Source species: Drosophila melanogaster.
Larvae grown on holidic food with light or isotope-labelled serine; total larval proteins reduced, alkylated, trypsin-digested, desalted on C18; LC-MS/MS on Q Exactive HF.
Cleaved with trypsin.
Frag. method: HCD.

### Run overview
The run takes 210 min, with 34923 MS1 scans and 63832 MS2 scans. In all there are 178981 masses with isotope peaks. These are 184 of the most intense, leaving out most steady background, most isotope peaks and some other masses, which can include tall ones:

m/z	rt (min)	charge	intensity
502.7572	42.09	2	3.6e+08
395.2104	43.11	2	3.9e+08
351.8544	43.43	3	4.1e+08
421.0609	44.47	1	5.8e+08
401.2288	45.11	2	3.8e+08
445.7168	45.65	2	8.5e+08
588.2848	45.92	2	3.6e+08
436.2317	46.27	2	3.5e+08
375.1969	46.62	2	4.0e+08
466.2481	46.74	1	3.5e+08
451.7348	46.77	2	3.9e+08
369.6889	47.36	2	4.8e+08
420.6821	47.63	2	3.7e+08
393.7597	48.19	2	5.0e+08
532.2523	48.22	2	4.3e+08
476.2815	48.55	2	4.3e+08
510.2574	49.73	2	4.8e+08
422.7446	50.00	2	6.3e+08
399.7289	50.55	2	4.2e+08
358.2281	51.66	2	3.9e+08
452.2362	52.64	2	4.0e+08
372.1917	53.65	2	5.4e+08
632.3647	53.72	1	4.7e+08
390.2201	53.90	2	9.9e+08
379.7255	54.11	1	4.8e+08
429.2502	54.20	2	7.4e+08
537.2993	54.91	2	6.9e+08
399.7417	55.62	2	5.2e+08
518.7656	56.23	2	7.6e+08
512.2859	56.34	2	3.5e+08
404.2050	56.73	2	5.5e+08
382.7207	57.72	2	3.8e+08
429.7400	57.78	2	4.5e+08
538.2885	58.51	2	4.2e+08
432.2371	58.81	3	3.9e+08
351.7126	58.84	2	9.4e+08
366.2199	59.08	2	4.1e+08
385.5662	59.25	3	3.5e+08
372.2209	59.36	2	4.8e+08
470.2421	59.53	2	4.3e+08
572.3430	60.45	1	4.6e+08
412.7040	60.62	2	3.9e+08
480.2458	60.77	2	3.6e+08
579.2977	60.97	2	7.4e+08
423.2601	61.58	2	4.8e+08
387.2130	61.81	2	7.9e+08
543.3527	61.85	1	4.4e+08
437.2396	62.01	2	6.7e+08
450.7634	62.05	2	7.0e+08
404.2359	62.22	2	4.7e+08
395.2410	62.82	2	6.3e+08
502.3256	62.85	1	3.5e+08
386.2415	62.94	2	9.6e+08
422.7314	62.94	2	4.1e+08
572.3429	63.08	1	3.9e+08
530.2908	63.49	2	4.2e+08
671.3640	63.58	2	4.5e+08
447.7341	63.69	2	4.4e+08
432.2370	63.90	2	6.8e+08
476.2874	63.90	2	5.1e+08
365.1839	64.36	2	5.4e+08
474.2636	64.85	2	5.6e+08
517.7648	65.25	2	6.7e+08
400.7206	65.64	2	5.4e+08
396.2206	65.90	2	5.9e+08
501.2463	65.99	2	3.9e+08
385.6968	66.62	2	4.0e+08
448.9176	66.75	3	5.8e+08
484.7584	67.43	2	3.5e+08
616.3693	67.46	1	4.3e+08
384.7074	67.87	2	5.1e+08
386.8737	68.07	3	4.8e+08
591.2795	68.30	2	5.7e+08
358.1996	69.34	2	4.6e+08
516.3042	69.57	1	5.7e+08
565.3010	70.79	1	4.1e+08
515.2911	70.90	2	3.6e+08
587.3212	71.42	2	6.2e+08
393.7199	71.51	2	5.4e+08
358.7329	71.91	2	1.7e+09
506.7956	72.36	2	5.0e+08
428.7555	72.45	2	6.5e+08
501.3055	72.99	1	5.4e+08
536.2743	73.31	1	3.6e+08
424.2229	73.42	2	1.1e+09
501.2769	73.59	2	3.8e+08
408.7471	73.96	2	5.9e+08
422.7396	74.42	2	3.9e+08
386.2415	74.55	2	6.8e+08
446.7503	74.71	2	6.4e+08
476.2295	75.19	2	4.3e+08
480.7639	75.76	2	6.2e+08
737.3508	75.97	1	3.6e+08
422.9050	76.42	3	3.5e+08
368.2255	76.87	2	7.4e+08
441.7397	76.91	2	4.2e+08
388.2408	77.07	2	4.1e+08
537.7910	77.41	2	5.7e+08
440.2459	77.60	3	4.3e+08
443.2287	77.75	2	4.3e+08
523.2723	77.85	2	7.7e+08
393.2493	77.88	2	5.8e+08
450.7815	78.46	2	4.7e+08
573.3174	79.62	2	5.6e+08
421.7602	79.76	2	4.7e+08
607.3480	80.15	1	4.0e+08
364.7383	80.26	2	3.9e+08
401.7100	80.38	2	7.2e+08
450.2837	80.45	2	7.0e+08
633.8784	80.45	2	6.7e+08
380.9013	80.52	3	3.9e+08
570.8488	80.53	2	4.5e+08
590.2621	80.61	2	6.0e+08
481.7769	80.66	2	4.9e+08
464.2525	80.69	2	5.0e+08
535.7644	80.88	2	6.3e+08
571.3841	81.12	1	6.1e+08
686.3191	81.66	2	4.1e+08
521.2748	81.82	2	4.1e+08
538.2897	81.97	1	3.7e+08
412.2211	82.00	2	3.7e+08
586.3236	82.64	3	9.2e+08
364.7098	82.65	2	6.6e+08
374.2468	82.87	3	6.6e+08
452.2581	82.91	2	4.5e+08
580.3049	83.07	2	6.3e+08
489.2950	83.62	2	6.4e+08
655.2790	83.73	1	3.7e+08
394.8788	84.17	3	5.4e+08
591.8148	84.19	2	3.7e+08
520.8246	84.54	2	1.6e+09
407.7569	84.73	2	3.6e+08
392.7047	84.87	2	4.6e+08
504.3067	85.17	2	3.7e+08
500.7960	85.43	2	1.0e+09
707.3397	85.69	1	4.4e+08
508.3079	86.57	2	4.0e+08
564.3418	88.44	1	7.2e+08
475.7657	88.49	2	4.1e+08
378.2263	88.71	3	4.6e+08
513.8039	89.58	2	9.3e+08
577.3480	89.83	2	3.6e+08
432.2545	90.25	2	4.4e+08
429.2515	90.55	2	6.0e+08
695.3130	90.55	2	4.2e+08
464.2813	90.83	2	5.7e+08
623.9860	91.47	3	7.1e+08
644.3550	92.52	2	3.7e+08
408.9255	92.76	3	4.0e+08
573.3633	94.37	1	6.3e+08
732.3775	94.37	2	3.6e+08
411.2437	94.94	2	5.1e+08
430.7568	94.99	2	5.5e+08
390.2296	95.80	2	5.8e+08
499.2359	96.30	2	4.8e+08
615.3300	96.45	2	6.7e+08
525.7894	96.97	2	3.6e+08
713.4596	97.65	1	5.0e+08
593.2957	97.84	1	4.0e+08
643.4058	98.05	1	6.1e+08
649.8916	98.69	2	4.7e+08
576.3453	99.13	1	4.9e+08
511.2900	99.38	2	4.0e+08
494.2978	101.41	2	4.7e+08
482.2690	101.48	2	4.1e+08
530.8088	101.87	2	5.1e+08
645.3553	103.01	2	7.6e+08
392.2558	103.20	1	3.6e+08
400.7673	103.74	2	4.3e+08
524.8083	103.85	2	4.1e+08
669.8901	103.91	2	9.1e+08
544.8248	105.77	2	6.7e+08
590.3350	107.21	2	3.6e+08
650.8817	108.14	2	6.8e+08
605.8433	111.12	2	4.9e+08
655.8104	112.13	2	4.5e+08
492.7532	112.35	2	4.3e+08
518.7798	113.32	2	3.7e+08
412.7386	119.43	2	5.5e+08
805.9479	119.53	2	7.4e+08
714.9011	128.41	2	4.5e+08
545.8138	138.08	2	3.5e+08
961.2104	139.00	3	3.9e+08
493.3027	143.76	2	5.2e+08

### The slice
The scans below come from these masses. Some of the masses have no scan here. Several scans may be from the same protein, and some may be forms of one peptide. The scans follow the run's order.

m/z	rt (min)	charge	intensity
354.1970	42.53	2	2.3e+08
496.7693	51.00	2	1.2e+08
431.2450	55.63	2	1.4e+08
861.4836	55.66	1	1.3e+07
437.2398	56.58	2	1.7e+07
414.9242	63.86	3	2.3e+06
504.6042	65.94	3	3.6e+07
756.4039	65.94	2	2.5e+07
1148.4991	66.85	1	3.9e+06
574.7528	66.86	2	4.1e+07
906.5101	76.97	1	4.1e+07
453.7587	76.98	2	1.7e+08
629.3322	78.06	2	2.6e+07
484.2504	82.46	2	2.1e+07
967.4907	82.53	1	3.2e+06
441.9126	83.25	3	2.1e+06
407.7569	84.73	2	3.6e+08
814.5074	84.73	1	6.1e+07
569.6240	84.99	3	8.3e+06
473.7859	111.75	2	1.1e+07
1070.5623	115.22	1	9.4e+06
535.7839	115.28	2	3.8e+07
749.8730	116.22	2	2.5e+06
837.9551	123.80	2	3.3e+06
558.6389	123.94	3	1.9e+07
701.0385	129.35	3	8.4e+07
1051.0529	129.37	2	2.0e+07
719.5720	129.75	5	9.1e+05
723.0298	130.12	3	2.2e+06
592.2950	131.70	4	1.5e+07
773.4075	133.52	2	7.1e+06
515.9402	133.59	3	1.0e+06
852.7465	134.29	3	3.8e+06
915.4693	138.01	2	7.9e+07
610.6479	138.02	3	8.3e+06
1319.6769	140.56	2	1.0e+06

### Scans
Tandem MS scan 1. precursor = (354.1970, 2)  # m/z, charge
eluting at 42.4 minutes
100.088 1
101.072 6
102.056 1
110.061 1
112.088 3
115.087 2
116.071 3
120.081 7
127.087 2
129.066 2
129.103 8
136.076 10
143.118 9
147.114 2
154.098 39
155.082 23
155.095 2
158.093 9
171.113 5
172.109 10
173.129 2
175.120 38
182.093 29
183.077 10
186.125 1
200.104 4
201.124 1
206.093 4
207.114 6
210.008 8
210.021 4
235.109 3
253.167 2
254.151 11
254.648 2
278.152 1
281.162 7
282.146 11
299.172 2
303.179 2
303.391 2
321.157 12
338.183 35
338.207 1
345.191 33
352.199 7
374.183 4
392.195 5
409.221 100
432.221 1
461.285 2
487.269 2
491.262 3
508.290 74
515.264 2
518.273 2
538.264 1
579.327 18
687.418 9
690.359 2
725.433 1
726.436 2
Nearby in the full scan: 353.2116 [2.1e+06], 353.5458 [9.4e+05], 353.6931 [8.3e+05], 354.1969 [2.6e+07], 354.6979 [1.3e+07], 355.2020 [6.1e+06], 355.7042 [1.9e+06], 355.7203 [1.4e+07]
Fragment ions: 175.120 is y1 +R | 338.183 is y2 +Y | 409.221 is y3 +A | 171.113 is b2 +LG | 299.172 is b4 +AG | 158.093 is y1-NH3 | 321.157 is y2-NH3 | 392.195 is y3-NH3 | 281.162 is b4-H2O | 352.199 is b5-H2O | 515.264 is b6-H2O | 143.118 is a2 | 345.191 is precursor-H2O^2 | 101.072 is internal GA-CO | 129.066 is internal GA | 200.104 is internal AGA | 207.114 is internal AY-CO | 235.109 is internal AY | 112.088 is imm(R-NH3) | 136.076 is imm(Y)
Peptide: LGAGAYR
Match confidence: 75%
Could also be: none in contention

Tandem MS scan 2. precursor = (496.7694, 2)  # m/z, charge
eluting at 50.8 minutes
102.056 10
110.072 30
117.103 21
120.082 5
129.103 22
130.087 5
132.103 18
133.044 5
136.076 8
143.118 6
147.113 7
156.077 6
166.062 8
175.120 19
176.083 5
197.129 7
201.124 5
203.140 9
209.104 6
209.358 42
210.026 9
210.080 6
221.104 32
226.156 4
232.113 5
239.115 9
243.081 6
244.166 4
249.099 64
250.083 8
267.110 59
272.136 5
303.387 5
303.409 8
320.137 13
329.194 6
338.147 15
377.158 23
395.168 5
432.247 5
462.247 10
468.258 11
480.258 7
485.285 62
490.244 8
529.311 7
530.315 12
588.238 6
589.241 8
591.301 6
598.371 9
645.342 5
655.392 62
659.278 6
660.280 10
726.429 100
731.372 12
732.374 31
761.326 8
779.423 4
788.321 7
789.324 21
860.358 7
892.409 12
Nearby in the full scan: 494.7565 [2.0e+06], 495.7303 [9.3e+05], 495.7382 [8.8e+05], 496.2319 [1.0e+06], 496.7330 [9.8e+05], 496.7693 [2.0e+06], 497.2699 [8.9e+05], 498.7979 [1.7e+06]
Fragment ions: 175.120 is y1 +R | 485.285 is y4 +PVN | 598.371 is y5 +L | 655.392 is y6 +G | 726.429 is y7 +A | 432.247 is y8^2 +H | 267.110 is b2 +EH | 338.147 is b3 +A | 395.168 is b4 +G | 272.136 is y2-NH3 | 468.258 is y4-NH3 | 249.099 is b2-H2O | 320.137 is b3-H2O | 377.158 is b4-H2O | 490.244 is b5-H2O | 102.056 is a1 | 239.115 is a2 | 197.129 is internal PV | 209.104 is internal HA | 110.072 is imm(H)
Peptide: EHAGLPVNR
Match confidence: 99%
Could also be: none in contention

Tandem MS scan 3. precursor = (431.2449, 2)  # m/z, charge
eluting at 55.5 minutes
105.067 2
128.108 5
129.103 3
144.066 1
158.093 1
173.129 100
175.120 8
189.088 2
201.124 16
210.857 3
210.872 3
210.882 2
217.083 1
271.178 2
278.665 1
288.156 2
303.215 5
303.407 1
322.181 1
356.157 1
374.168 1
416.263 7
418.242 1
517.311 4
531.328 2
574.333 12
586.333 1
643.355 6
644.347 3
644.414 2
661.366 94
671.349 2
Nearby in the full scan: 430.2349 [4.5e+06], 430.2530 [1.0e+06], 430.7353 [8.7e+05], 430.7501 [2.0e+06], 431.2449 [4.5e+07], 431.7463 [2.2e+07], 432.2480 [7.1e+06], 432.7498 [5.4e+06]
Fragment ions: 175.120 is y1 +R | 416.263 is y4 +GAL | 517.311 is y5 +T | 574.333 is y6 +G | 661.366 is y7 +S | 201.124 is b2 +SI | 288.156 is b3 +S | 158.093 is y1-NH3 | 271.178 is y2-NH3 | 278.665 is y6-H2O^2 | 643.355 is y7-H2O | 322.181 is y7-H2O^2 | 173.129 is a2
Peptide: SISGTGALR
Match confidence: 99%
Could also be: none in contention

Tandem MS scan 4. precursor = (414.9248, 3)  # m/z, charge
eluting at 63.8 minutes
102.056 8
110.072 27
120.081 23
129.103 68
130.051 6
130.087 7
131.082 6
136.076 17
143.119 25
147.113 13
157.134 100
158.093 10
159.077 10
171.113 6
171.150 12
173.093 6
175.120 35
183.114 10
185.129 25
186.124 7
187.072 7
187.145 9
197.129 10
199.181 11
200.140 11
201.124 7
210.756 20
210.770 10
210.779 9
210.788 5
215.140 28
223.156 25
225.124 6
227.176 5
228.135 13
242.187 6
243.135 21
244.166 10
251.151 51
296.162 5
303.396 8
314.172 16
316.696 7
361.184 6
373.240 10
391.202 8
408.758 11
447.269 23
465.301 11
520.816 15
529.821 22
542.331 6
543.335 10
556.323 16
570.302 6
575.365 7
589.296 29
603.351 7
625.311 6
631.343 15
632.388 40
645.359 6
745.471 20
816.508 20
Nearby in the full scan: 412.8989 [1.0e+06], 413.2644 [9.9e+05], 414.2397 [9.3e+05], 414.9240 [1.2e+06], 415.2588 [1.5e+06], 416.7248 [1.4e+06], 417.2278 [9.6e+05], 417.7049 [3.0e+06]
Fragment ions: 175.120 is y1 +R | 447.269 is y4 +GSK | 575.365 is y5 +K | 632.388 is y6 +G | 316.696 is y6^2 | 745.471 is y7 +L | 373.240 is y7^2 | 816.508 is y8 +A | 408.758 is y8^2 | 465.301 is y9^2 +L | 529.821 is y10^2 +E | 185.129 is b2 +AI | 314.172 is b3 +E | 158.093 is y1-NH3 | 520.816 is y10-H2O^2 | 296.162 is b3-H2O | 157.134 is a2 | 102.056 is imm(E)
Peptide: AIELALGKGSKR
Match confidence: 99%
Could also be: none in contention

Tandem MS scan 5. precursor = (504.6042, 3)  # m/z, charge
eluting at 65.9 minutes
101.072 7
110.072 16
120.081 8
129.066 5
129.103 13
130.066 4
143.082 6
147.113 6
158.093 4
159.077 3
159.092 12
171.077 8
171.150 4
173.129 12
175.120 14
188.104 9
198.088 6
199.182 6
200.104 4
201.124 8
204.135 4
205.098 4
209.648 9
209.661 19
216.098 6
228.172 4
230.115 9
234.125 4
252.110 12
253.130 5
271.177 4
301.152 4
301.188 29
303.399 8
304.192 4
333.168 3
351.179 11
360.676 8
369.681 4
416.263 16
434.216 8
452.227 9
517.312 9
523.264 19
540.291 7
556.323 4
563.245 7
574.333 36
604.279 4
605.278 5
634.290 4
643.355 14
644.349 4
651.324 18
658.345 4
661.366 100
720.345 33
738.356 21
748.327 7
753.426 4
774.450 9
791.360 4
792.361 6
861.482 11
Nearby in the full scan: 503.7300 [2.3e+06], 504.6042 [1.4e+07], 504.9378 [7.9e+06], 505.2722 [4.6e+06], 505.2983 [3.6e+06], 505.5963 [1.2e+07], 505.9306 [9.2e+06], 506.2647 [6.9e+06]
Compared with scan 3, this peptide measures about 650.32 Da heavier. The peaks in common include scan 3's y1, y4, y5, y6 and y7.
Fragment ions: 175.120 is y1 +R | 416.263 is y4 +GAL | 517.312 is y5 +T | 574.333 is y6 +G | 661.366 is y7 +S | 774.450 is y8 +I | 861.482 is y9 +S | 252.110 is b2 +HN | 351.179 is b3 +V | 452.227 is b4 +T | 523.264 is b5 +A | 651.324 is b6 +Q | 738.356 is b7 +S | 369.681 is b7^2 | 158.093 is y1-NH3 | 271.177 is y2-NH3 | 556.323 is y6-H2O | 643.355 is y7-H2O | 333.168 is b3-H2O | 434.216 is b4-H2O | 253.130 is b5-H2O^2 | 720.345 is b7-H2O | 360.676 is b7-H2O^2 | 129.066 is internal GA | 159.077 is internal GT | 173.129 is internal VT-CO | 188.104 is internal QS-CO | 198.088 is internal QS-H2O | 200.104 is internal AQ | 201.124 is internal VT | 216.098 is internal QS | 230.115 is internal TGA | 301.152 is internal TAQ | 101.072 is imm(Q) | 110.072 is imm(H)
Peptide: HNVTAQSISGTGALR
Match confidence: 99%
Could also be: none in contention

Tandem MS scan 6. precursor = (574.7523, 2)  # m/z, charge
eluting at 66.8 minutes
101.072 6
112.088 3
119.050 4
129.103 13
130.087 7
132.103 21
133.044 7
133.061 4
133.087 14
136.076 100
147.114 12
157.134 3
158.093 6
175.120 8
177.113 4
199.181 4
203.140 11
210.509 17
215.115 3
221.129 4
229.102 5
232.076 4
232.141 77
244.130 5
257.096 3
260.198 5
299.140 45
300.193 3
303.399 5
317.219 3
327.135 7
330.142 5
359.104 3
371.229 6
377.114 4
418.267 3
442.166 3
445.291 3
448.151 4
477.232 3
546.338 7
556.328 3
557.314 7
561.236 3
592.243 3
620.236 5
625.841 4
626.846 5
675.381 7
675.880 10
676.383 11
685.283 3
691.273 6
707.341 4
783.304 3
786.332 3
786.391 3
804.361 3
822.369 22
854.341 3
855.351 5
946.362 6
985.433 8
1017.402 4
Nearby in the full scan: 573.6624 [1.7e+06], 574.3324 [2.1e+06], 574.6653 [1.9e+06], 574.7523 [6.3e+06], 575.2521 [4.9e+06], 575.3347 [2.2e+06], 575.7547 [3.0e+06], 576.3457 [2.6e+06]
Fragment ions: 132.103 is y1 +L | 203.140 is y2 +A | 707.341 is y6 | 822.369 is y7 +D | 985.433 is y8 +Y | 327.135 is b2 +YY | 442.166 is b3 +D | 685.283 is b5 +KD | 786.332 is b6 +T | 946.362 is b7 +C[+57.0215] | 1017.402 is b8 +A | 561.236 is y5-H2O | 804.361 is y7-H2O | 299.140 is a2 | 232.076 is internal C[+57.0215]A | 244.130 is internal DK | 359.104 is internal DTC[+57.0215]-H2O | 377.114 is internal DTC[+57.0215] | 448.151 is internal DTC[+57.0215]A | 133.044 is imm(C(cam)) | 136.076 is imm(Y)
Peptide: YYDKDTC[+57.0215]AL
Match confidence: 99%
Could also be: none in contention

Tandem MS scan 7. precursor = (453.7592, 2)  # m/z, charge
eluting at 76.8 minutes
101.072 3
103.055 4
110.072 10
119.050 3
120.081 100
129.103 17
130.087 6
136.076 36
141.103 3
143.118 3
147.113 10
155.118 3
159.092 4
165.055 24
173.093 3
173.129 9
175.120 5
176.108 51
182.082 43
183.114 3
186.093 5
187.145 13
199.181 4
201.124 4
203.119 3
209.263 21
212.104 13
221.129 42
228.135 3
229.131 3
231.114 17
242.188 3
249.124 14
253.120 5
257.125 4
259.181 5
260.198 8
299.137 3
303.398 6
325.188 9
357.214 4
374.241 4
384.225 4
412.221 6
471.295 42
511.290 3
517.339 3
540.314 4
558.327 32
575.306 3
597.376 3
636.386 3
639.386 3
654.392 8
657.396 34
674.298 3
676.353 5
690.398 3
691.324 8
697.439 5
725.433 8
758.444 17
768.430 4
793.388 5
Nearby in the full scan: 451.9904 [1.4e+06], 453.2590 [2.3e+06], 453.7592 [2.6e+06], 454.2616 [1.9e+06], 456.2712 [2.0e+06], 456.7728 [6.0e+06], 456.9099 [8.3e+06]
Fragment ions: 147.113 is y1 +K | 260.198 is y2 +L | 374.241 is y3 +N | 471.295 is y4 +P | 558.327 is y5 +S | 657.396 is y6 +V | 758.444 is y7 +T | 249.124 is b2 +FT | 129.103 is y1-H2O | 130.087 is y1-NH3 | 242.188 is y2-H2O | 357.214 is y3-NH3 | 540.314 is y5-H2O | 639.386 is y6-H2O | 231.114 is b2-H2O | 221.129 is a2 | 173.129 is internal TV-CO | 183.114 is internal TV-H2O | 201.124 is internal TV | 212.104 is internal PN | 228.135 is internal NL | 299.137 is internal SPN | 325.188 is internal PNL | 412.221 is internal SPNL | 120.081 is imm(F)
Peptide: FTVSPNLK at M+1
Match confidence: 90%
Could also be: none in contention

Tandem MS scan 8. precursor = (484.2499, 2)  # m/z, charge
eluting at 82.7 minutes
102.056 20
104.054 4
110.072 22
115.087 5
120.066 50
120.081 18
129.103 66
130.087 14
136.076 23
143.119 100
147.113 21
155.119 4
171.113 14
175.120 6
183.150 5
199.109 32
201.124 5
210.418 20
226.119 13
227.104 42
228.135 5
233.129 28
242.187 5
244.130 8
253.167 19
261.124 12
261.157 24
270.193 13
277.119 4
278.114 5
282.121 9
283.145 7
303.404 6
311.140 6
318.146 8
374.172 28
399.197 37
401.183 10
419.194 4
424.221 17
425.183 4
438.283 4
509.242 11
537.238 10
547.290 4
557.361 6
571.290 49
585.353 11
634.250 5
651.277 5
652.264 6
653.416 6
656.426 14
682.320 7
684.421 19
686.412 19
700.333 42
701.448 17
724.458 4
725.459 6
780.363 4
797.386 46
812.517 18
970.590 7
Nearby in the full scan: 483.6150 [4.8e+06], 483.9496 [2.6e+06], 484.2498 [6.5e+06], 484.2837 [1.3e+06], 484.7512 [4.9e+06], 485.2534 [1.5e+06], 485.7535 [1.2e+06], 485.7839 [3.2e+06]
Fragment ions: 147.113 is y1 +K | 261.157 is y2 +N | 424.221 is y3 +Y | 571.290 is y4 +F | 700.333 is y5 +E | 797.386 is y6 +P | 399.197 is y6^2 | 171.113 is b2 +GI | 129.103 is y1-H2O | 130.087 is y1-NH3 | 244.130 is y2-NH3 | 682.320 is y5-H2O | 780.363 is y6-NH3 | 143.119 is a2 | 374.172 is internal PEF | 425.183 is internal FYN | 537.238 is internal PEFY | 651.277 is internal PEFYN | 102.056 is imm(E) | 120.081 is imm(F) | 136.076 is imm(Y)
Peptide: GIPEFYNK
Match confidence: 99%
Could also be: none in contention

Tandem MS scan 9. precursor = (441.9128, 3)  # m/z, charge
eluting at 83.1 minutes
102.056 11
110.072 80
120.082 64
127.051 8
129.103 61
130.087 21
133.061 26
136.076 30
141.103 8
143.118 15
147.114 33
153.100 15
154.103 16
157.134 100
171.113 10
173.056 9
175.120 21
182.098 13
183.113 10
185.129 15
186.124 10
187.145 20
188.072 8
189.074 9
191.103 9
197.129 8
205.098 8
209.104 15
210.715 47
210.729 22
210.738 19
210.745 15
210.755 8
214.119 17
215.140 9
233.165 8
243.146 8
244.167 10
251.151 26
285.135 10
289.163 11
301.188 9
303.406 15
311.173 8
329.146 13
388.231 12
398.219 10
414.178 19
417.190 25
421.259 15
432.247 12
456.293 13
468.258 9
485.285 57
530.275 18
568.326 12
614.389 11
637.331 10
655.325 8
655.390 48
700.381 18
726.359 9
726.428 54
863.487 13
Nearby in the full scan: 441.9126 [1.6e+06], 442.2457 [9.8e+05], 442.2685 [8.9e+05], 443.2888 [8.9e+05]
Relative to scan 2, this peptide measures about 331.19 Da heavier. The peaks in common include scan 2's y1, y4, y6, y7 and y8^2. Moved by the same mass: that scan's b4 to 726.359 (b7 here).
Fragment ions: 175.120 is y1 +R | 289.163 is y2 +N | 388.231 is y3 +V | 485.285 is y4 +P | 243.146 is y4^2 | 655.390 is y6 +GL | 726.428 is y7 +A | 863.487 is y8 +H | 432.247 is y8^2 | 185.129 is b2 +AI | 726.359 is b7 | 468.258 is y4-NH3 | 157.134 is a2 | 143.118 is internal GL-CO | 171.113 is internal GL | 186.124 is internal VN-CO | 197.129 is internal PV | 209.104 is internal HA | 214.119 is internal VN | 311.173 is internal PVN | 414.178 is internal FEH | 102.056 is imm(E) | 110.072 is imm(H) | 120.082 is imm(F)
Peptide: AIFEHAGLPVNR
Match confidence: 99%
Could also be: none in contention

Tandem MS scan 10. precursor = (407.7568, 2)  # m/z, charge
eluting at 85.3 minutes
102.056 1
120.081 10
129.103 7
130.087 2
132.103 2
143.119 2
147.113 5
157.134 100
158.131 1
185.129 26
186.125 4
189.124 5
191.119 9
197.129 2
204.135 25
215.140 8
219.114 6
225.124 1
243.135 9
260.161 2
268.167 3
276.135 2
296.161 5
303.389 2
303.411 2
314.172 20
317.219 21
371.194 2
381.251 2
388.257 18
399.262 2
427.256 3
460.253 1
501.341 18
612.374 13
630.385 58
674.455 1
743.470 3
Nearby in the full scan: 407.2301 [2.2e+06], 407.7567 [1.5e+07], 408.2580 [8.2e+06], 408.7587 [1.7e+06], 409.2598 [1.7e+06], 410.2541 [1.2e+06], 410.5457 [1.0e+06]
Relative to scan 4, this peptide measures about 428.25 Da lighter. The peaks in common include scan 4's b2 and b3. Shifted by that mass: scan 4's y5 to 147.113 (y1 here), y6 to 204.135 (y2 here), y7 to 317.219 (y3 here), y8 to 388.257 (y4 here).
Fragment ions: 147.113 is y1 +K | 204.135 is y2 +G | 317.219 is y3 +L | 388.257 is y4 +A | 501.341 is y5 +L | 630.385 is y6 +E | 743.470 is y7 +I | 185.129 is b2 +AI | 314.172 is b3 +E | 427.256 is b4 +L | 129.103 is y1-H2O | 130.087 is y1-NH3 | 186.125 is y2-H2O | 612.374 is y6-H2O | 296.161 is b3-H2O | 157.134 is a2 | 399.262 is a4 | 215.140 is internal IE-CO | 225.124 is internal IE-H2O | 243.135 is internal IE | 102.056 is imm(E)
Peptide: AIELALGK
Match confidence: 99%
Could also be: none in contention

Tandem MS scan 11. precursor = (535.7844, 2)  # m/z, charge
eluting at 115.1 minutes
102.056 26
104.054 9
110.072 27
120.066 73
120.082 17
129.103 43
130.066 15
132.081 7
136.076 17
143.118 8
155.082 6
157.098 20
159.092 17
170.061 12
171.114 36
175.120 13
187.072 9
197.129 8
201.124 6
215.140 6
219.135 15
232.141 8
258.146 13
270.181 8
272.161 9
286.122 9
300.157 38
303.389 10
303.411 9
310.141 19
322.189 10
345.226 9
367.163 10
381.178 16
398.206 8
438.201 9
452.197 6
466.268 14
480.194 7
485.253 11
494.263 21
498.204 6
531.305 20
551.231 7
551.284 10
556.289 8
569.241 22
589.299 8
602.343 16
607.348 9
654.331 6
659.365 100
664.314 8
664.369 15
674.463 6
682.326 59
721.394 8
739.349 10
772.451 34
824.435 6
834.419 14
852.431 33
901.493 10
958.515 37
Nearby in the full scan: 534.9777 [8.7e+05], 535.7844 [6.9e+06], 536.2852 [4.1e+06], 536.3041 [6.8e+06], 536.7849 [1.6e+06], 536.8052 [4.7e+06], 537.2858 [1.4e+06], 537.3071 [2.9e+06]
Fragment ions: 120.066 is y1 +T | 219.135 is y2 +V | 286.122 is b3 +MGP | 498.204 is b5 +PD | 569.241 is b6 +A | 682.326 is b7 +I | 852.431 is b9 +LG | 102.056 is y1-H2O | 201.124 is y2-H2O | 258.146 is y3-H2O | 480.194 is b5-H2O | 551.231 is b6-H2O | 664.314 is b7-H2O | 834.419 is b9-H2O | 654.331 is a7 | 824.435 is a9 | 270.181 is internal LGV | 300.157 is internal DAI | 310.141 is internal PPD | 367.163 is internal GPPD | 381.178 is internal PPDA | 494.263 is internal PPDAI | 607.348 is internal PPDAIL | 104.054 is imm(M)
Peptide: MGPPDAILGVT
Match confidence: 99%
Could also be: none in contention

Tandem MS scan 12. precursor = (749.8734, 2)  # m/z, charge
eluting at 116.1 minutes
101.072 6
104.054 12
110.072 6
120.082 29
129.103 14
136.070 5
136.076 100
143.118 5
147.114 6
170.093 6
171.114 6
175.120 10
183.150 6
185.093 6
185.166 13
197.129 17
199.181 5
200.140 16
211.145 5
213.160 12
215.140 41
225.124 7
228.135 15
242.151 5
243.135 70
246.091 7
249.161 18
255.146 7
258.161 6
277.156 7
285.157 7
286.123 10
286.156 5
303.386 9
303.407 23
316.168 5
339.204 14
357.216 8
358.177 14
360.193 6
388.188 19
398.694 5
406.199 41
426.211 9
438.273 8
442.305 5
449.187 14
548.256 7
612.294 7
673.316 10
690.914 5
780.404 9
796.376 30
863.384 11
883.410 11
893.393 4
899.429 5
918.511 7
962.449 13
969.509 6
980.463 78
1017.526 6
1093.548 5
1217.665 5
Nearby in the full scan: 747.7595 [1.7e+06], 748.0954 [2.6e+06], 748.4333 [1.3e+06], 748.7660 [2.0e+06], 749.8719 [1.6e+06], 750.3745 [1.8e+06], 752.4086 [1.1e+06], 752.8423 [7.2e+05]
Fragment ions: 255.146 is y2 +HV | 426.211 is y4 +GN | 612.294 is y5 +W | 796.376 is y7 +PS | 398.694 is y7^2 | 883.410 is y8 +S | 980.463 is y9 +P | 1093.548 is y10 +I | 243.135 is b2 +EI | 406.199 is b3 +Y | 962.449 is y9-H2O | 225.124 is b2-H2O | 388.188 is b3-H2O | 215.140 is a2 | 183.150 is internal IP-CO | 185.093 is internal PS | 211.145 is internal IP | 249.161 is internal IY-CO | 277.156 is internal IY | 110.072 is imm(H) | 136.076 is imm(Y)
Peptide: EIYIPSPSWGNHV
Match confidence: 99%
Could also be: none in contention

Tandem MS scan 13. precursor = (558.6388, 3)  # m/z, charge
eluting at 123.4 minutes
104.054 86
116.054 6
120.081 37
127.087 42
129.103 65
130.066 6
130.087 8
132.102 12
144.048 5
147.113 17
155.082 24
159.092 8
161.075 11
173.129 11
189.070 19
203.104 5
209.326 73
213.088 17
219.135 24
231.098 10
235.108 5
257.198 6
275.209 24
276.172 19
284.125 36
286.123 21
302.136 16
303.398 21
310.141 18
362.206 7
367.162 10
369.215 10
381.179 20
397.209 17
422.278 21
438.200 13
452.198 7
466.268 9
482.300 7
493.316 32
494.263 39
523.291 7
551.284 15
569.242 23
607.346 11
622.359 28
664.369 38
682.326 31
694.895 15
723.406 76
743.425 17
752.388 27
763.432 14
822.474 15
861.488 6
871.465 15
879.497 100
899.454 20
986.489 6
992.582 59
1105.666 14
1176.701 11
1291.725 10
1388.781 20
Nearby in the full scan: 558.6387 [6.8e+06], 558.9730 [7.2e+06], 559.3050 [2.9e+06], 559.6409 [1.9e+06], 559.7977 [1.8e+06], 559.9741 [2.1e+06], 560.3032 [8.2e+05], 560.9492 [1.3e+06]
Compared with scan 11, this peptide measures about 603.34 Da heavier. Shared peaks include scan 11's b3, b6 and b7. Moved by the same mass: that scan's y1 to 723.406 (y6 here), y2 to 822.474 (y7 here).
Fragment ions: 147.113 is y1 +K | 275.209 is y2 +K | 422.278 is y3 +F | 493.316 is y4 +A | 622.359 is y5 +E | 723.406 is y6 +T | 362.206 is y6^2 | 822.474 is y7 +V | 879.497 is y8 +G | 992.582 is y9 +L | 1105.666 is y10 +I | 1176.701 is y11 +A | 1291.725 is y12 +D | 1388.781 is y13 +P | 694.895 is y13^2 | 743.425 is y14^2 +P | 189.070 is b2 +MG | 286.123 is b3 +P | 569.242 is b6 +PDA | 682.326 is b7 +I | 129.103 is y1-H2O | 130.087 is y1-NH3 | 257.198 is y2-H2O | 861.488 is y8-H2O | 161.075 is a2 | 127.087 is internal GP-CO | 155.082 is internal GP | 203.104 is internal TE-CO | 213.088 is internal PD | 231.098 is internal TE | 276.172 is internal FK | 284.125 is internal PDA | 302.136 is internal TEA | 310.141 is internal PPD | 367.162 is internal GPPD | 381.179 is internal PPDA | 397.209 is internal PDAI | 494.263 is internal PPDAI | 607.346 is internal PPDAIL | 104.054 is imm(M) | 120.081 is imm(F)
Peptide: MGPPDAILGVTEAFKK
Match confidence: 99%
Could also be: none in contention

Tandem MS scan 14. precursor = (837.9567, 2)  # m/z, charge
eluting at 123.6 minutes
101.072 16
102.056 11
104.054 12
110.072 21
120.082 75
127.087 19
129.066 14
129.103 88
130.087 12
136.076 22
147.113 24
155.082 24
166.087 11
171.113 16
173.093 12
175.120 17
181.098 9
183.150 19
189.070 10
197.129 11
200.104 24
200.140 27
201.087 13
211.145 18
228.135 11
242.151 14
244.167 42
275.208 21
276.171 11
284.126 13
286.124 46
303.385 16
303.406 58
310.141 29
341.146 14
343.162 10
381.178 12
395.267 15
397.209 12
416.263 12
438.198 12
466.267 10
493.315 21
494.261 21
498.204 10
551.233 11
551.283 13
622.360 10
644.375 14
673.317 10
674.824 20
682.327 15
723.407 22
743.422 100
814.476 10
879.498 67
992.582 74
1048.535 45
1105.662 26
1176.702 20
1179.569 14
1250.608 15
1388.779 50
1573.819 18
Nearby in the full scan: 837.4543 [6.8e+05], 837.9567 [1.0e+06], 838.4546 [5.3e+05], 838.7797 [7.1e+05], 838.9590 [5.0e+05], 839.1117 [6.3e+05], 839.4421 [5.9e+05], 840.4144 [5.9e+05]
Fragment ions: 147.113 is y1 +K | 275.208 is y2 +K | 493.315 is y4 +AF | 622.360 is y5 +E | 723.407 is y6 +T | 879.498 is y8 +GV | 992.582 is y9 +L | 1105.662 is y10 +I | 1176.702 is y11 +A | 1388.779 is y13 +PD | 743.422 is y14^2 +P | 189.070 is b2 +MG | 286.124 is b3 +P | 498.204 is b5 +PD | 682.327 is b7 +AI | 129.103 is y1-H2O | 130.087 is y1-NH3 | 551.233 is b6-H2O | 127.087 is internal GP-CO | 155.082 is internal GP | 171.113 is internal LG | 173.093 is internal EA-CO | 201.087 is internal EA | 276.171 is internal FK | 284.126 is internal PDA | 310.141 is internal PPD | 381.178 is internal PPDA | 397.209 is internal PDAI | 494.261 is internal PPDAI | 102.056 is imm(E) | 104.054 is imm(M) | 120.082 is imm(F)
Peptide: MGPPDAILGVTEAFKK at M+1
Match confidence: 99%
Could also be: none in contention

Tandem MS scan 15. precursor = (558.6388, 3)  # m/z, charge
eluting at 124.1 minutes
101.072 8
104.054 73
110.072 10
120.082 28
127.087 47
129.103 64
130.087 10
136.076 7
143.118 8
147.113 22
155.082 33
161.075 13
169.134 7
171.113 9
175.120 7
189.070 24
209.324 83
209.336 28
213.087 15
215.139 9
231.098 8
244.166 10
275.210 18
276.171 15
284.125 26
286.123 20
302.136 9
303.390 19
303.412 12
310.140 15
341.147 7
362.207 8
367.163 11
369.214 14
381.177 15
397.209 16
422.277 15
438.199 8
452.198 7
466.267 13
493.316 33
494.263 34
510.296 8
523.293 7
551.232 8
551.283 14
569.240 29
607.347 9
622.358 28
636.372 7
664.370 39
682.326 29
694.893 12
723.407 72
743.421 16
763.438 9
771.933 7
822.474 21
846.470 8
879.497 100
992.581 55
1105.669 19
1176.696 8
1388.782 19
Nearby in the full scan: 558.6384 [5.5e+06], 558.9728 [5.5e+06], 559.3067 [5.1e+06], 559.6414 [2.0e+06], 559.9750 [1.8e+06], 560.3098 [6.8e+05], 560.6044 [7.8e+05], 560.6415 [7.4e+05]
Same precursor as scan 13. Shared peaks include scan 13's y7, y8, y9, y10, y11, y13, y13^2 and y14^2.
Fragment ions: 147.113 is y1 +K | 275.210 is y2 +K | 422.277 is y3 +F | 493.316 is y4 +A | 622.358 is y5 +E | 723.407 is y6 +T | 362.207 is y6^2 | 822.474 is y7 +V | 879.497 is y8 +G | 992.581 is y9 +L | 1105.669 is y10 +I | 1176.696 is y11 +A | 1388.782 is y13 +PD | 694.893 is y13^2 | 743.421 is y14^2 +P | 771.933 is y15^2 +G | 189.070 is b2 +MG | 286.123 is b3 +P | 569.240 is b6 +PDA | 682.326 is b7 +I | 129.103 is y1-H2O | 130.087 is y1-NH3 | 551.232 is b6-H2O | 161.075 is a2 | 127.087 is internal GP-CO | 143.118 is internal LG-CO | 155.082 is internal GP | 171.113 is internal LG | 213.087 is internal PD | 231.098 is internal TE | 276.171 is internal FK | 284.125 is internal PDA | 302.136 is internal TEA | 310.140 is internal PPD | 367.163 is internal GPPD | 381.177 is internal PPDA | 397.209 is internal PDAI | 494.263 is internal PPDAI | 510.296 is internal PDAIL | 607.347 is internal PPDAIL | 104.054 is imm(M) | 120.082 is imm(F)
Peptide: MGPPDAILGVTEAFKK
Match confidence: 99%
Could also be: none in contention

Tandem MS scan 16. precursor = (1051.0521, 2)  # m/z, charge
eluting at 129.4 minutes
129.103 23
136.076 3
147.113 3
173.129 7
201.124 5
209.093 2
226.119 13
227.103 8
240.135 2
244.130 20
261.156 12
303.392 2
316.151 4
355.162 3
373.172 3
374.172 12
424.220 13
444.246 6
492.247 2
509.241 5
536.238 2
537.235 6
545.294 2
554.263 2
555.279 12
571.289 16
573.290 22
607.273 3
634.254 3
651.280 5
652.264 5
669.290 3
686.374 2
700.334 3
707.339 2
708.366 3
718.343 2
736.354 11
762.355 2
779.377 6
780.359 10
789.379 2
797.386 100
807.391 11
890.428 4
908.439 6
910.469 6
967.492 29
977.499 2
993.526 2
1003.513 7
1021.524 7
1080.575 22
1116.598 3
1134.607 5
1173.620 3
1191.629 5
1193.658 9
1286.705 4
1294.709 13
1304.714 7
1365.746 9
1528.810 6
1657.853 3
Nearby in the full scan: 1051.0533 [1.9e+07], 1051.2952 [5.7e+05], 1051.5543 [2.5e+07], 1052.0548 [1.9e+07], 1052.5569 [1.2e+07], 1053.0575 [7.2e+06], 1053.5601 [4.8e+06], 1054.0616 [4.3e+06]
Relative to scan 8, this peptide measures about 1133.60 Da heavier. Shared peaks include scan 8's y1, y2, y3, y4, y5 and y6. Shifted by that mass: that scan's b2 to 1304.714 (b12 here).
Fragment ions: 147.113 is y1 +K | 261.156 is y2 +N | 424.220 is y3 +Y | 571.289 is y4 +F | 700.334 is y5 +E | 797.386 is y6 +P | 910.469 is y7 +I | 967.492 is y8 +G | 1080.575 is y9 +I | 1193.658 is y10 +I | 1294.709 is y11 +T | 1365.746 is y12 +A | 1528.810 is y13 +Y | 1657.853 is y14 +E | 201.124 is b2 +SL | 316.151 is b3 +D | 444.246 is b4 +K | 573.290 is b5 +E | 736.354 is b6 +Y | 807.391 is b7 +A | 908.439 is b8 +T | 1021.524 is b9 +I | 1134.607 is b10 +I | 1191.629 is b11 +G | 1304.714 is b12 +I | 129.103 is y1-H2O | 244.130 is y2-NH3 | 554.263 is y4-NH3 | 779.377 is y6-H2O | 780.359 is y6-NH3 | 555.279 is b5-H2O | 718.343 is b6-H2O | 789.379 is b7-H2O | 890.428 is b8-H2O | 1003.513 is b9-H2O | 1116.598 is b10-H2O | 1173.620 is b11-H2O | 1286.705 is b12-H2O | 173.129 is a2 | 545.294 is a5 | 993.526 is a9 | 209.093 is internal PE-H2O | 227.103 is internal PE | 355.162 is internal DKE-H2O | 373.172 is internal DKE | 374.172 is internal PEF | 492.247 is internal KEYA | 536.238 is internal DKEY | 537.235 is internal PEFY | 651.280 is internal PEFYN | 136.076 is imm(Y)
Peptide: SLDKEYATIIGIPEFYNK
Match confidence: 99%
Could also be: none in contention

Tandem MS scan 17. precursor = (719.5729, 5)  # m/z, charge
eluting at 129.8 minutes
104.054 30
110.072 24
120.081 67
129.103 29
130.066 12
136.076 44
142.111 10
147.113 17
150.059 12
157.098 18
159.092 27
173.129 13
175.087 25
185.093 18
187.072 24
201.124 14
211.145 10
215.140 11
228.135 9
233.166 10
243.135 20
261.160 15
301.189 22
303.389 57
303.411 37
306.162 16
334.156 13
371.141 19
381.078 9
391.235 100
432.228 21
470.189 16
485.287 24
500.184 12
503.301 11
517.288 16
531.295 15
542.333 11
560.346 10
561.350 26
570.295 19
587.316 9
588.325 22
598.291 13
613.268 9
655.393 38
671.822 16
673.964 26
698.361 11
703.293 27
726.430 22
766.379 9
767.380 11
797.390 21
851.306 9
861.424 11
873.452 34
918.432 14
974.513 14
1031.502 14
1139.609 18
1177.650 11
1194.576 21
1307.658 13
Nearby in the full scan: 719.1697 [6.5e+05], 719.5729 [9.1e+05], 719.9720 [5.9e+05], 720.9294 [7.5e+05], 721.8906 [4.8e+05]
Fragment ions: 485.287 is y4 | 655.393 is y6 +GL | 726.430 is y7 +A | 1139.609 is y10 +FEH | 334.156 is b2 +FW | 918.432 is b7 | 1031.502 is b8 +I | 1194.576 is b9 +Y | 1307.658 is b10 +I | 974.513 is y9-H2O | 306.162 is a2 | 110.072 is imm(H) | 120.081 is imm(F) | 136.076 is imm(Y) | 159.092 is imm(W)
Peptide: FWQGNREIYIPSPSWGNHVAIFEHAGLPVNR at M+2
Match confidence: 85%
Could also be: none in contention

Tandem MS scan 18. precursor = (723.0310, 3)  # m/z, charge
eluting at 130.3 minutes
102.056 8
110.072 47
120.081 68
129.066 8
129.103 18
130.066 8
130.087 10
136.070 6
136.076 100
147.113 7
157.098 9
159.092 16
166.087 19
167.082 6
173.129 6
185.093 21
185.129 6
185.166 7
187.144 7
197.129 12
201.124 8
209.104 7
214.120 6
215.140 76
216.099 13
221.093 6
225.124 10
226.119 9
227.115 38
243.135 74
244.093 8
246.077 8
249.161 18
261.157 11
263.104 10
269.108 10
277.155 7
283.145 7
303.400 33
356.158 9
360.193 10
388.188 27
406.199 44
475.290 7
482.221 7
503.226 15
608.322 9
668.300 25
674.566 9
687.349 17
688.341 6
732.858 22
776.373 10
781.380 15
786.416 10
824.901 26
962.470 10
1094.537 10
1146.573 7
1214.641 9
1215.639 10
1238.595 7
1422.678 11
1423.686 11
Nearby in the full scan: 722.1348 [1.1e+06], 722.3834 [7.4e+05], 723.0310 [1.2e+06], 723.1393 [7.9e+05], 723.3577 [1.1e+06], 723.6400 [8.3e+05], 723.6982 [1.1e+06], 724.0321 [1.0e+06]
Relative to scan 12, the neutral mass is about 668.34 Da heavier. Shared peaks include that scan's b2 and b3. Moved by the same mass, divided by the ion's charge: scan 12's y4 to 1094.537 (y10 here), y7^2 to 732.858 (y13^2 here).
Fragment ions: 227.115 is y2 +HA | 356.158 is y3 +E | 503.226 is y4 +F | 687.349 is y6 +AI | 786.416 is y7 +V | 1094.537 is y10 +GNH | 732.858 is y13^2 +PSW | 824.901 is y15^2 +PS | 243.135 is b2 +EI | 406.199 is b3 +Y | 209.104 is y2-H2O | 225.124 is b2-H2O | 388.188 is b3-H2O | 962.470 is b17-NH3^2 | 102.056 is a1 | 215.140 is a2 | 157.098 is internal PS-CO | 167.082 is internal PS-H2O | 185.093 is internal PS | 185.129 is internal AI | 249.161 is internal IY-CO | 277.155 is internal IY | 110.072 is imm(H) | 120.081 is imm(F) | 136.076 is imm(Y) | 159.092 is imm(W)
Peptide: EIYIPSPSWGNHVAIFEHA
Match confidence: 99%
Could also be: none in contention

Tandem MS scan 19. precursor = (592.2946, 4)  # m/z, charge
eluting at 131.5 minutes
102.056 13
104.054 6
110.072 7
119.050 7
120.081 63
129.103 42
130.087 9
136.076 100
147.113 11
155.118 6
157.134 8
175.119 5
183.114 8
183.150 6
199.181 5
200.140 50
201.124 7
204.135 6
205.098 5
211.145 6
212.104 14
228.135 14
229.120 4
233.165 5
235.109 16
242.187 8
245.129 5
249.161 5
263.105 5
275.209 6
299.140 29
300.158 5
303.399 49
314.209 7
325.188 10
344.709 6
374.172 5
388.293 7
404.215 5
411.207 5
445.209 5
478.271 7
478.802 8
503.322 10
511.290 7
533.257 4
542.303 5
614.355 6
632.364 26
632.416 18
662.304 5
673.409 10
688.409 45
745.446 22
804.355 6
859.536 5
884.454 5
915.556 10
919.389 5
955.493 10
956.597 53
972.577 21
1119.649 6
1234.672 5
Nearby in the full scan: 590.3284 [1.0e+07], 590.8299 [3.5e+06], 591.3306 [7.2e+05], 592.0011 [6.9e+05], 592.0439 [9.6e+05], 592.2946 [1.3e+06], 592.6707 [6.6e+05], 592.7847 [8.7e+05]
Fragment ions: 147.113 is y1 +K | 275.209 is y2 +K | 388.293 is y3 +L | 503.322 is y4 +D | 632.364 is y5 +E | 745.446 is y6 +I | 915.556 is y8 +GL | 972.577 is y9 +G | 1119.649 is y10 +F | 1234.672 is y11 +D | 129.103 is y1-H2O | 130.087 is y1-NH3 | 614.355 is y5-H2O | 299.140 is a2 | 228.135 is internal GGL | 300.158 is internal ALD | 102.056 is imm(E) | 120.081 is imm(F) | 136.076 is imm(Y)
Peptide: YYDKDTC[+57.0215]ALDFGGLIEDLKK at M+2
Match confidence: 99%
Could also be: none in contention

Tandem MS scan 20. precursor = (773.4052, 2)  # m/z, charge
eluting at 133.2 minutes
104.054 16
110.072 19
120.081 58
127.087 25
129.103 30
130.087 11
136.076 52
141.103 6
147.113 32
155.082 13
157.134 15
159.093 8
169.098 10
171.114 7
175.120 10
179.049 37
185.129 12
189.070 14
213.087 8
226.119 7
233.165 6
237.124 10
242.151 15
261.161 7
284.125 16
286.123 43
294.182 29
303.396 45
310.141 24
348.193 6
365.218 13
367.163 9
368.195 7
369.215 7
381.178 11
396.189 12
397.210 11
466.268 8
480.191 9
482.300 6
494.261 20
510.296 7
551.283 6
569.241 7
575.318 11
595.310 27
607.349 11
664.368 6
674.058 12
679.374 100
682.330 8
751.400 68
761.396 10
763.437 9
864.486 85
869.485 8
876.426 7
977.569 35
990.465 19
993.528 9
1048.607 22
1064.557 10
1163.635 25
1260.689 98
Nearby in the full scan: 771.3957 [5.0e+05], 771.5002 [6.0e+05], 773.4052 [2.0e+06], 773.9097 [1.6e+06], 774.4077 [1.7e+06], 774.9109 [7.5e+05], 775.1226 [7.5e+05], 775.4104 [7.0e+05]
Compared with scan 13, the neutral mass is about 128.10 Da lighter. The peaks in common include that scan's b2, b3, b6, b7 and y1. Shifted by that mass: that scan's y3 to 294.182 (y2 here), y4 to 365.218 (y3 here), y5 to 494.261 (y4 here), y6 to 595.310 (y5 here), y8 to 751.400 (y7 here).
Fragment ions: 147.113 is y1 +K | 294.182 is y2 +F | 365.218 is y3 +A | 494.261 is y4 +E | 595.310 is y5 +T | 751.400 is y7 +GV | 864.486 is y8 +L | 977.569 is y9 +I | 1048.607 is y10 +A | 1163.635 is y11 +D | 1260.689 is y12 +P | 679.374 is y13^2 +P | 189.070 is b2 +MG | 286.123 is b3 +P | 569.241 is b6 +PDA | 682.330 is b7 +I | 129.103 is y1-H2O | 130.087 is y1-NH3 | 348.193 is y3-NH3 | 480.191 is b5-H2O | 127.087 is internal GP-CO | 155.082 is internal GP | 157.134 is internal AI-CO | 171.114 is internal LG | 185.129 is internal AI | 213.087 is internal PD | 284.125 is internal PDA | 310.141 is internal PPD | 367.163 is internal GPPD | 381.178 is internal PPDA | 397.210 is internal PDAI | 510.296 is internal PDAIL | 607.349 is internal PPDAIL | 104.054 is imm(M) | 120.081 is imm(F)
Peptide: MGPPDAILGVTEAFK
Match confidence: 99%
Could also be: none in contention

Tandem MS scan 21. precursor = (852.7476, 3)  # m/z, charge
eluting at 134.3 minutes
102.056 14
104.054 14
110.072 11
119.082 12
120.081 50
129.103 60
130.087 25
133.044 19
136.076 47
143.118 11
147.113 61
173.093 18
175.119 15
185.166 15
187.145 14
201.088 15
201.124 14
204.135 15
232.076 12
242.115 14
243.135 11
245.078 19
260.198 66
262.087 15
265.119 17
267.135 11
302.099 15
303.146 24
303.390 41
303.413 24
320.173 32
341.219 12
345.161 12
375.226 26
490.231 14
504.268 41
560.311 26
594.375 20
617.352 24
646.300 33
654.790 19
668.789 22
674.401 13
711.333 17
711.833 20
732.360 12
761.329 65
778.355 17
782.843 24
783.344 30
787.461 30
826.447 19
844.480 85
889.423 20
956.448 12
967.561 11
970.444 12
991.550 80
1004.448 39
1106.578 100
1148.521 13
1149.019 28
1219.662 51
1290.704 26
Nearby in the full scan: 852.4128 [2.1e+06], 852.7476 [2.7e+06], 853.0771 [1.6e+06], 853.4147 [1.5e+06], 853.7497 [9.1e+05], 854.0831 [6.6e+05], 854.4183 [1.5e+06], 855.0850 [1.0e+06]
Fragment ions: 147.113 is y1 +K | 260.198 is y2 +L | 375.226 is y3 +D | 504.268 is y4 +E | 617.352 is y5 +I | 787.461 is y7 +GL | 844.480 is y8 +G | 991.550 is y9 +F | 1106.578 is y10 +D | 1219.662 is y11 +L | 1290.704 is y12 +A | 320.173 is b2 +YR | 646.300 is b4 +YY | 761.329 is b5 +D | 889.423 is b6 +K | 1004.448 is b7 +D | 668.789 is b10^2 +TC[+57.0215]A | 782.843 is b12^2 +LD | 1148.521 is b19^2 | 129.103 is y1-H2O | 130.087 is y1-NH3 | 303.146 is b2-NH3 | 232.076 is internal C[+57.0215]A | 243.135 is internal IE | 245.078 is internal ED | 262.087 is internal TC[+57.0215] | 341.219 is internal GGLI | 345.161 is internal C[+57.0215]AL | 102.056 is imm(E) | 120.081 is imm(F) | 133.044 is imm(C(cam)) | 136.076 is imm(Y) | 783.344 is b12^2 isotope | 1149.019 is b19^2 isotope
Peptide: YRYYDKDTC[+57.0215]ALDFGGLIEDLK at M+1
Match confidence: 99%
Could also be: none in contention

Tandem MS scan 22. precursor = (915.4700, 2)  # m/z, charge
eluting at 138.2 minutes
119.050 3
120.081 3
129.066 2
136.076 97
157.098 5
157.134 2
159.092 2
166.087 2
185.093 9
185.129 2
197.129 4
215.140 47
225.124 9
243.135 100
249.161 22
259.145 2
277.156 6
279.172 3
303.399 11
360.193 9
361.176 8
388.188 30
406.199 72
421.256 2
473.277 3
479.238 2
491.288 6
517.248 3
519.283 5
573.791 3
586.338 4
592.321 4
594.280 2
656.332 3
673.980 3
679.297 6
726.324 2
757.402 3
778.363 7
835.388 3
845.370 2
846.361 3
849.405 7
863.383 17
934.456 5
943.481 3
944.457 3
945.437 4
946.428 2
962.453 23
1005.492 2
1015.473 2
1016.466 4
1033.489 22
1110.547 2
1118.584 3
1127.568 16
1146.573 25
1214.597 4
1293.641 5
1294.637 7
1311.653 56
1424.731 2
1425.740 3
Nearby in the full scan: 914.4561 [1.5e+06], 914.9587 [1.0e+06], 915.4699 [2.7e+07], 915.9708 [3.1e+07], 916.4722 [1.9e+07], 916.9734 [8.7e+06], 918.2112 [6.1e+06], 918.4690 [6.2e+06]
Relative to scan 12, this peptide measures about 331.19 Da heavier. Recurring here: scan 12's b2 and b3. Shifted by that mass: scan 12's y2 to 586.338 (y5 here), y4 to 757.402 (y7 here), y5 to 943.481 (y8 here), y7 to 1127.568 (y10 here), y8 to 1214.597 (y11 here).
Fragment ions: 166.087 is y1 +F | 279.172 is y2 +I | 586.338 is y5 +HVA | 757.402 is y7 +GN | 943.481 is y8 +W | 1127.568 is y10 +PS | 1214.597 is y11 +S | 1311.653 is y12 +P | 656.332 is y12^2 | 1424.731 is y13 +I | 243.135 is b2 +EI | 406.199 is b3 +Y | 519.283 is b4 +I | 1110.547 is y10-NH3 | 1293.641 is y12-H2O | 1294.637 is y12-NH3 | 225.124 is b2-H2O | 388.188 is b3-H2O | 215.140 is a2 | 491.288 is a4 | 157.098 is internal PS-CO | 157.134 is internal AI-CO | 185.093 is internal PS | 185.129 is internal AI | 249.161 is internal IY-CO | 277.156 is internal IY | 421.256 is internal HVAI | 679.297 is internal PSWGNH | 120.081 is imm(F) | 136.076 is imm(Y) | 159.092 is imm(W) | 1425.740 is y13 isotope
Peptide: EIYIPSPSWGNHVAIF
Match confidence: 99%
Could also be: none in contention

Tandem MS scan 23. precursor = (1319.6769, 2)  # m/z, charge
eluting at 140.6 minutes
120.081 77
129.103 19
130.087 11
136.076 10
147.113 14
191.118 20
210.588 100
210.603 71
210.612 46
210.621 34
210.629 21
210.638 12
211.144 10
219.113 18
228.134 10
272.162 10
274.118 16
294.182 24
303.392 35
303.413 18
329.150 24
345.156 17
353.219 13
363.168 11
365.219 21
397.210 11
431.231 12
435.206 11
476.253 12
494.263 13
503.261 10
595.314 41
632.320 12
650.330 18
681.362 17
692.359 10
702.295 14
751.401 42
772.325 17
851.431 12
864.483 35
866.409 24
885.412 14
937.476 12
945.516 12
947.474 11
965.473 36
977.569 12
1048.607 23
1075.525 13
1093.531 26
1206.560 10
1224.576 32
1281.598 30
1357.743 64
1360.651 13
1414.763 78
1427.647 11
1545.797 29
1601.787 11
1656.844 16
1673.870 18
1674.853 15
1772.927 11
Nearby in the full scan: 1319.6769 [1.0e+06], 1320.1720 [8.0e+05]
Relative to scan 20, the neutral mass is about 1092.54 Da heavier. Shared peaks include that scan's y2, y3, y4, y5, y7, y8, y9 and y10. Moved by the same mass: that scan's b2 to 1281.598 (b11 here).
Fragment ions: 147.113 is y1 +K | 294.182 is y2 +F | 365.219 is y3 +A | 494.263 is y4 +E | 595.314 is y5 +T | 751.401 is y7 +GV | 864.483 is y8 +L | 977.569 is y9 +I | 1048.607 is y10 +A | 1357.743 is y13 +PPD | 1414.763 is y14 +G | 1545.797 is y15 +M | 1673.870 is y16 +Q | 1772.927 is y17 +V | 503.261 is b4 | 650.330 is b5 +F | 866.409 is b7 +SE | 965.473 is b8 +V | 1093.531 is b9 +Q | 1224.576 is b10 +M | 1281.598 is b11 +G | 129.103 is y1-H2O | 130.087 is y1-NH3 | 476.253 is y4-H2O | 1656.844 is y16-NH3 | 632.320 is b5-H2O | 947.474 is b8-H2O | 1075.525 is b9-H2O | 1206.560 is b10-H2O | 1360.651 is b12-H2O | 937.476 is a8 | 191.118 is internal AF-CO | 219.113 is internal AF | 228.134 is internal VQ | 397.210 is internal PDAI | 435.206 is internal TWF | 120.081 is imm(F)
Peptide: KSTWFSEVQMGPPDAILGVTEAFK
Match confidence: 99%
Could also be: none in contention

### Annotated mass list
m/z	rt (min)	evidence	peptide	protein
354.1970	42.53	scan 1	LGAGAYR (uncertain)	Got2-RA, if the peptide is right
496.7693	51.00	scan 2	EHAGLPVNR	Got2-RA
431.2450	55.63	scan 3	SISGTGALR	Got2-RA
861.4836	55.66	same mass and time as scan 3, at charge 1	SISGTGALR	Got2-RA
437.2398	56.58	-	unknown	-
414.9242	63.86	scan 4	AIELALGKGSKR	Got2-RA
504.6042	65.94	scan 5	HNVTAQSISGTGALR	Got2-RA
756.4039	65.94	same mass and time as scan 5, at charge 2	HNVTAQSISGTGALR	Got2-RA
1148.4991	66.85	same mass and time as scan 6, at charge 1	YYDKDTC[+57.0215]AL	Got2-RA
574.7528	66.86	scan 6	YYDKDTC[+57.0215]AL	Got2-RA
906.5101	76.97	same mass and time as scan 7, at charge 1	FTVSPNLK at M+1	Scot
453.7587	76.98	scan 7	FTVSPNLK at M+1	Scot
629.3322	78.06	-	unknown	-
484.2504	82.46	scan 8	GIPEFYNK	Got2-RA
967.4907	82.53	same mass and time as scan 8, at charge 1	GIPEFYNK	Got2-RA
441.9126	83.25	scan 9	AIFEHAGLPVNR	Got2-RA
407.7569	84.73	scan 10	AIELALGK	Got2-RA
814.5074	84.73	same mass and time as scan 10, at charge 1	AIELALGK	Got2-RA
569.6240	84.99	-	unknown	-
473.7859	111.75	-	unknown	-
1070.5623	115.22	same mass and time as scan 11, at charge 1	MGPPDAILGVT	Got2-RA
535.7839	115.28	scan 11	MGPPDAILGVT	Got2-RA
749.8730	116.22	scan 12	EIYIPSPSWGNHV	Got2-RA
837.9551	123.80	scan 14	MGPPDAILGVTEAFKK at M+1	Got2-RA
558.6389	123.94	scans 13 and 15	MGPPDAILGVTEAFKK	Got2-RA
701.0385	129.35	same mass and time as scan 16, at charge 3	SLDKEYATIIGIPEFYNK	Got2-RA
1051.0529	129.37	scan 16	SLDKEYATIIGIPEFYNK	Got2-RA
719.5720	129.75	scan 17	FWQGNREIYIPSPSWGNHVAIFEHAGLPVNR at M+2	Got2-RA
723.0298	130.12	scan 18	EIYIPSPSWGNHVAIFEHA	Got2-RA
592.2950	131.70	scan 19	YYDKDTC[+57.0215]ALDFGGLIEDLKK at M+2	Got2-RA
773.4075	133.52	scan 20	MGPPDAILGVTEAFK	Got2-RA
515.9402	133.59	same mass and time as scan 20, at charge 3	MGPPDAILGVTEAFK	Got2-RA
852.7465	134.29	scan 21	YRYYDKDTC[+57.0215]ALDFGGLIEDLK at M+1	Got2-RA
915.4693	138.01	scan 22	EIYIPSPSWGNHVAIF	Got2-RA
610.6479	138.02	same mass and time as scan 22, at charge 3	EIYIPSPSWGNHVAIF	Got2-RA
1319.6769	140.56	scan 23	KSTWFSEVQMGPPDAILGVTEAFK	Got2-RA

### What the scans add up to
- Scans 2, 3, 4, 5, 6, 8, 9, 10, 11, 12, 13, 14, 15, 16, 17, 18, 19, 20, 21, 22 and 23: 19 peptides of Aspartate aminotransferase (Got2-RA, H5V866). These scans cover residues 31-55, 93-122, 127-141 and 150-202 of its 432 residues. Scan 1 may belong here too.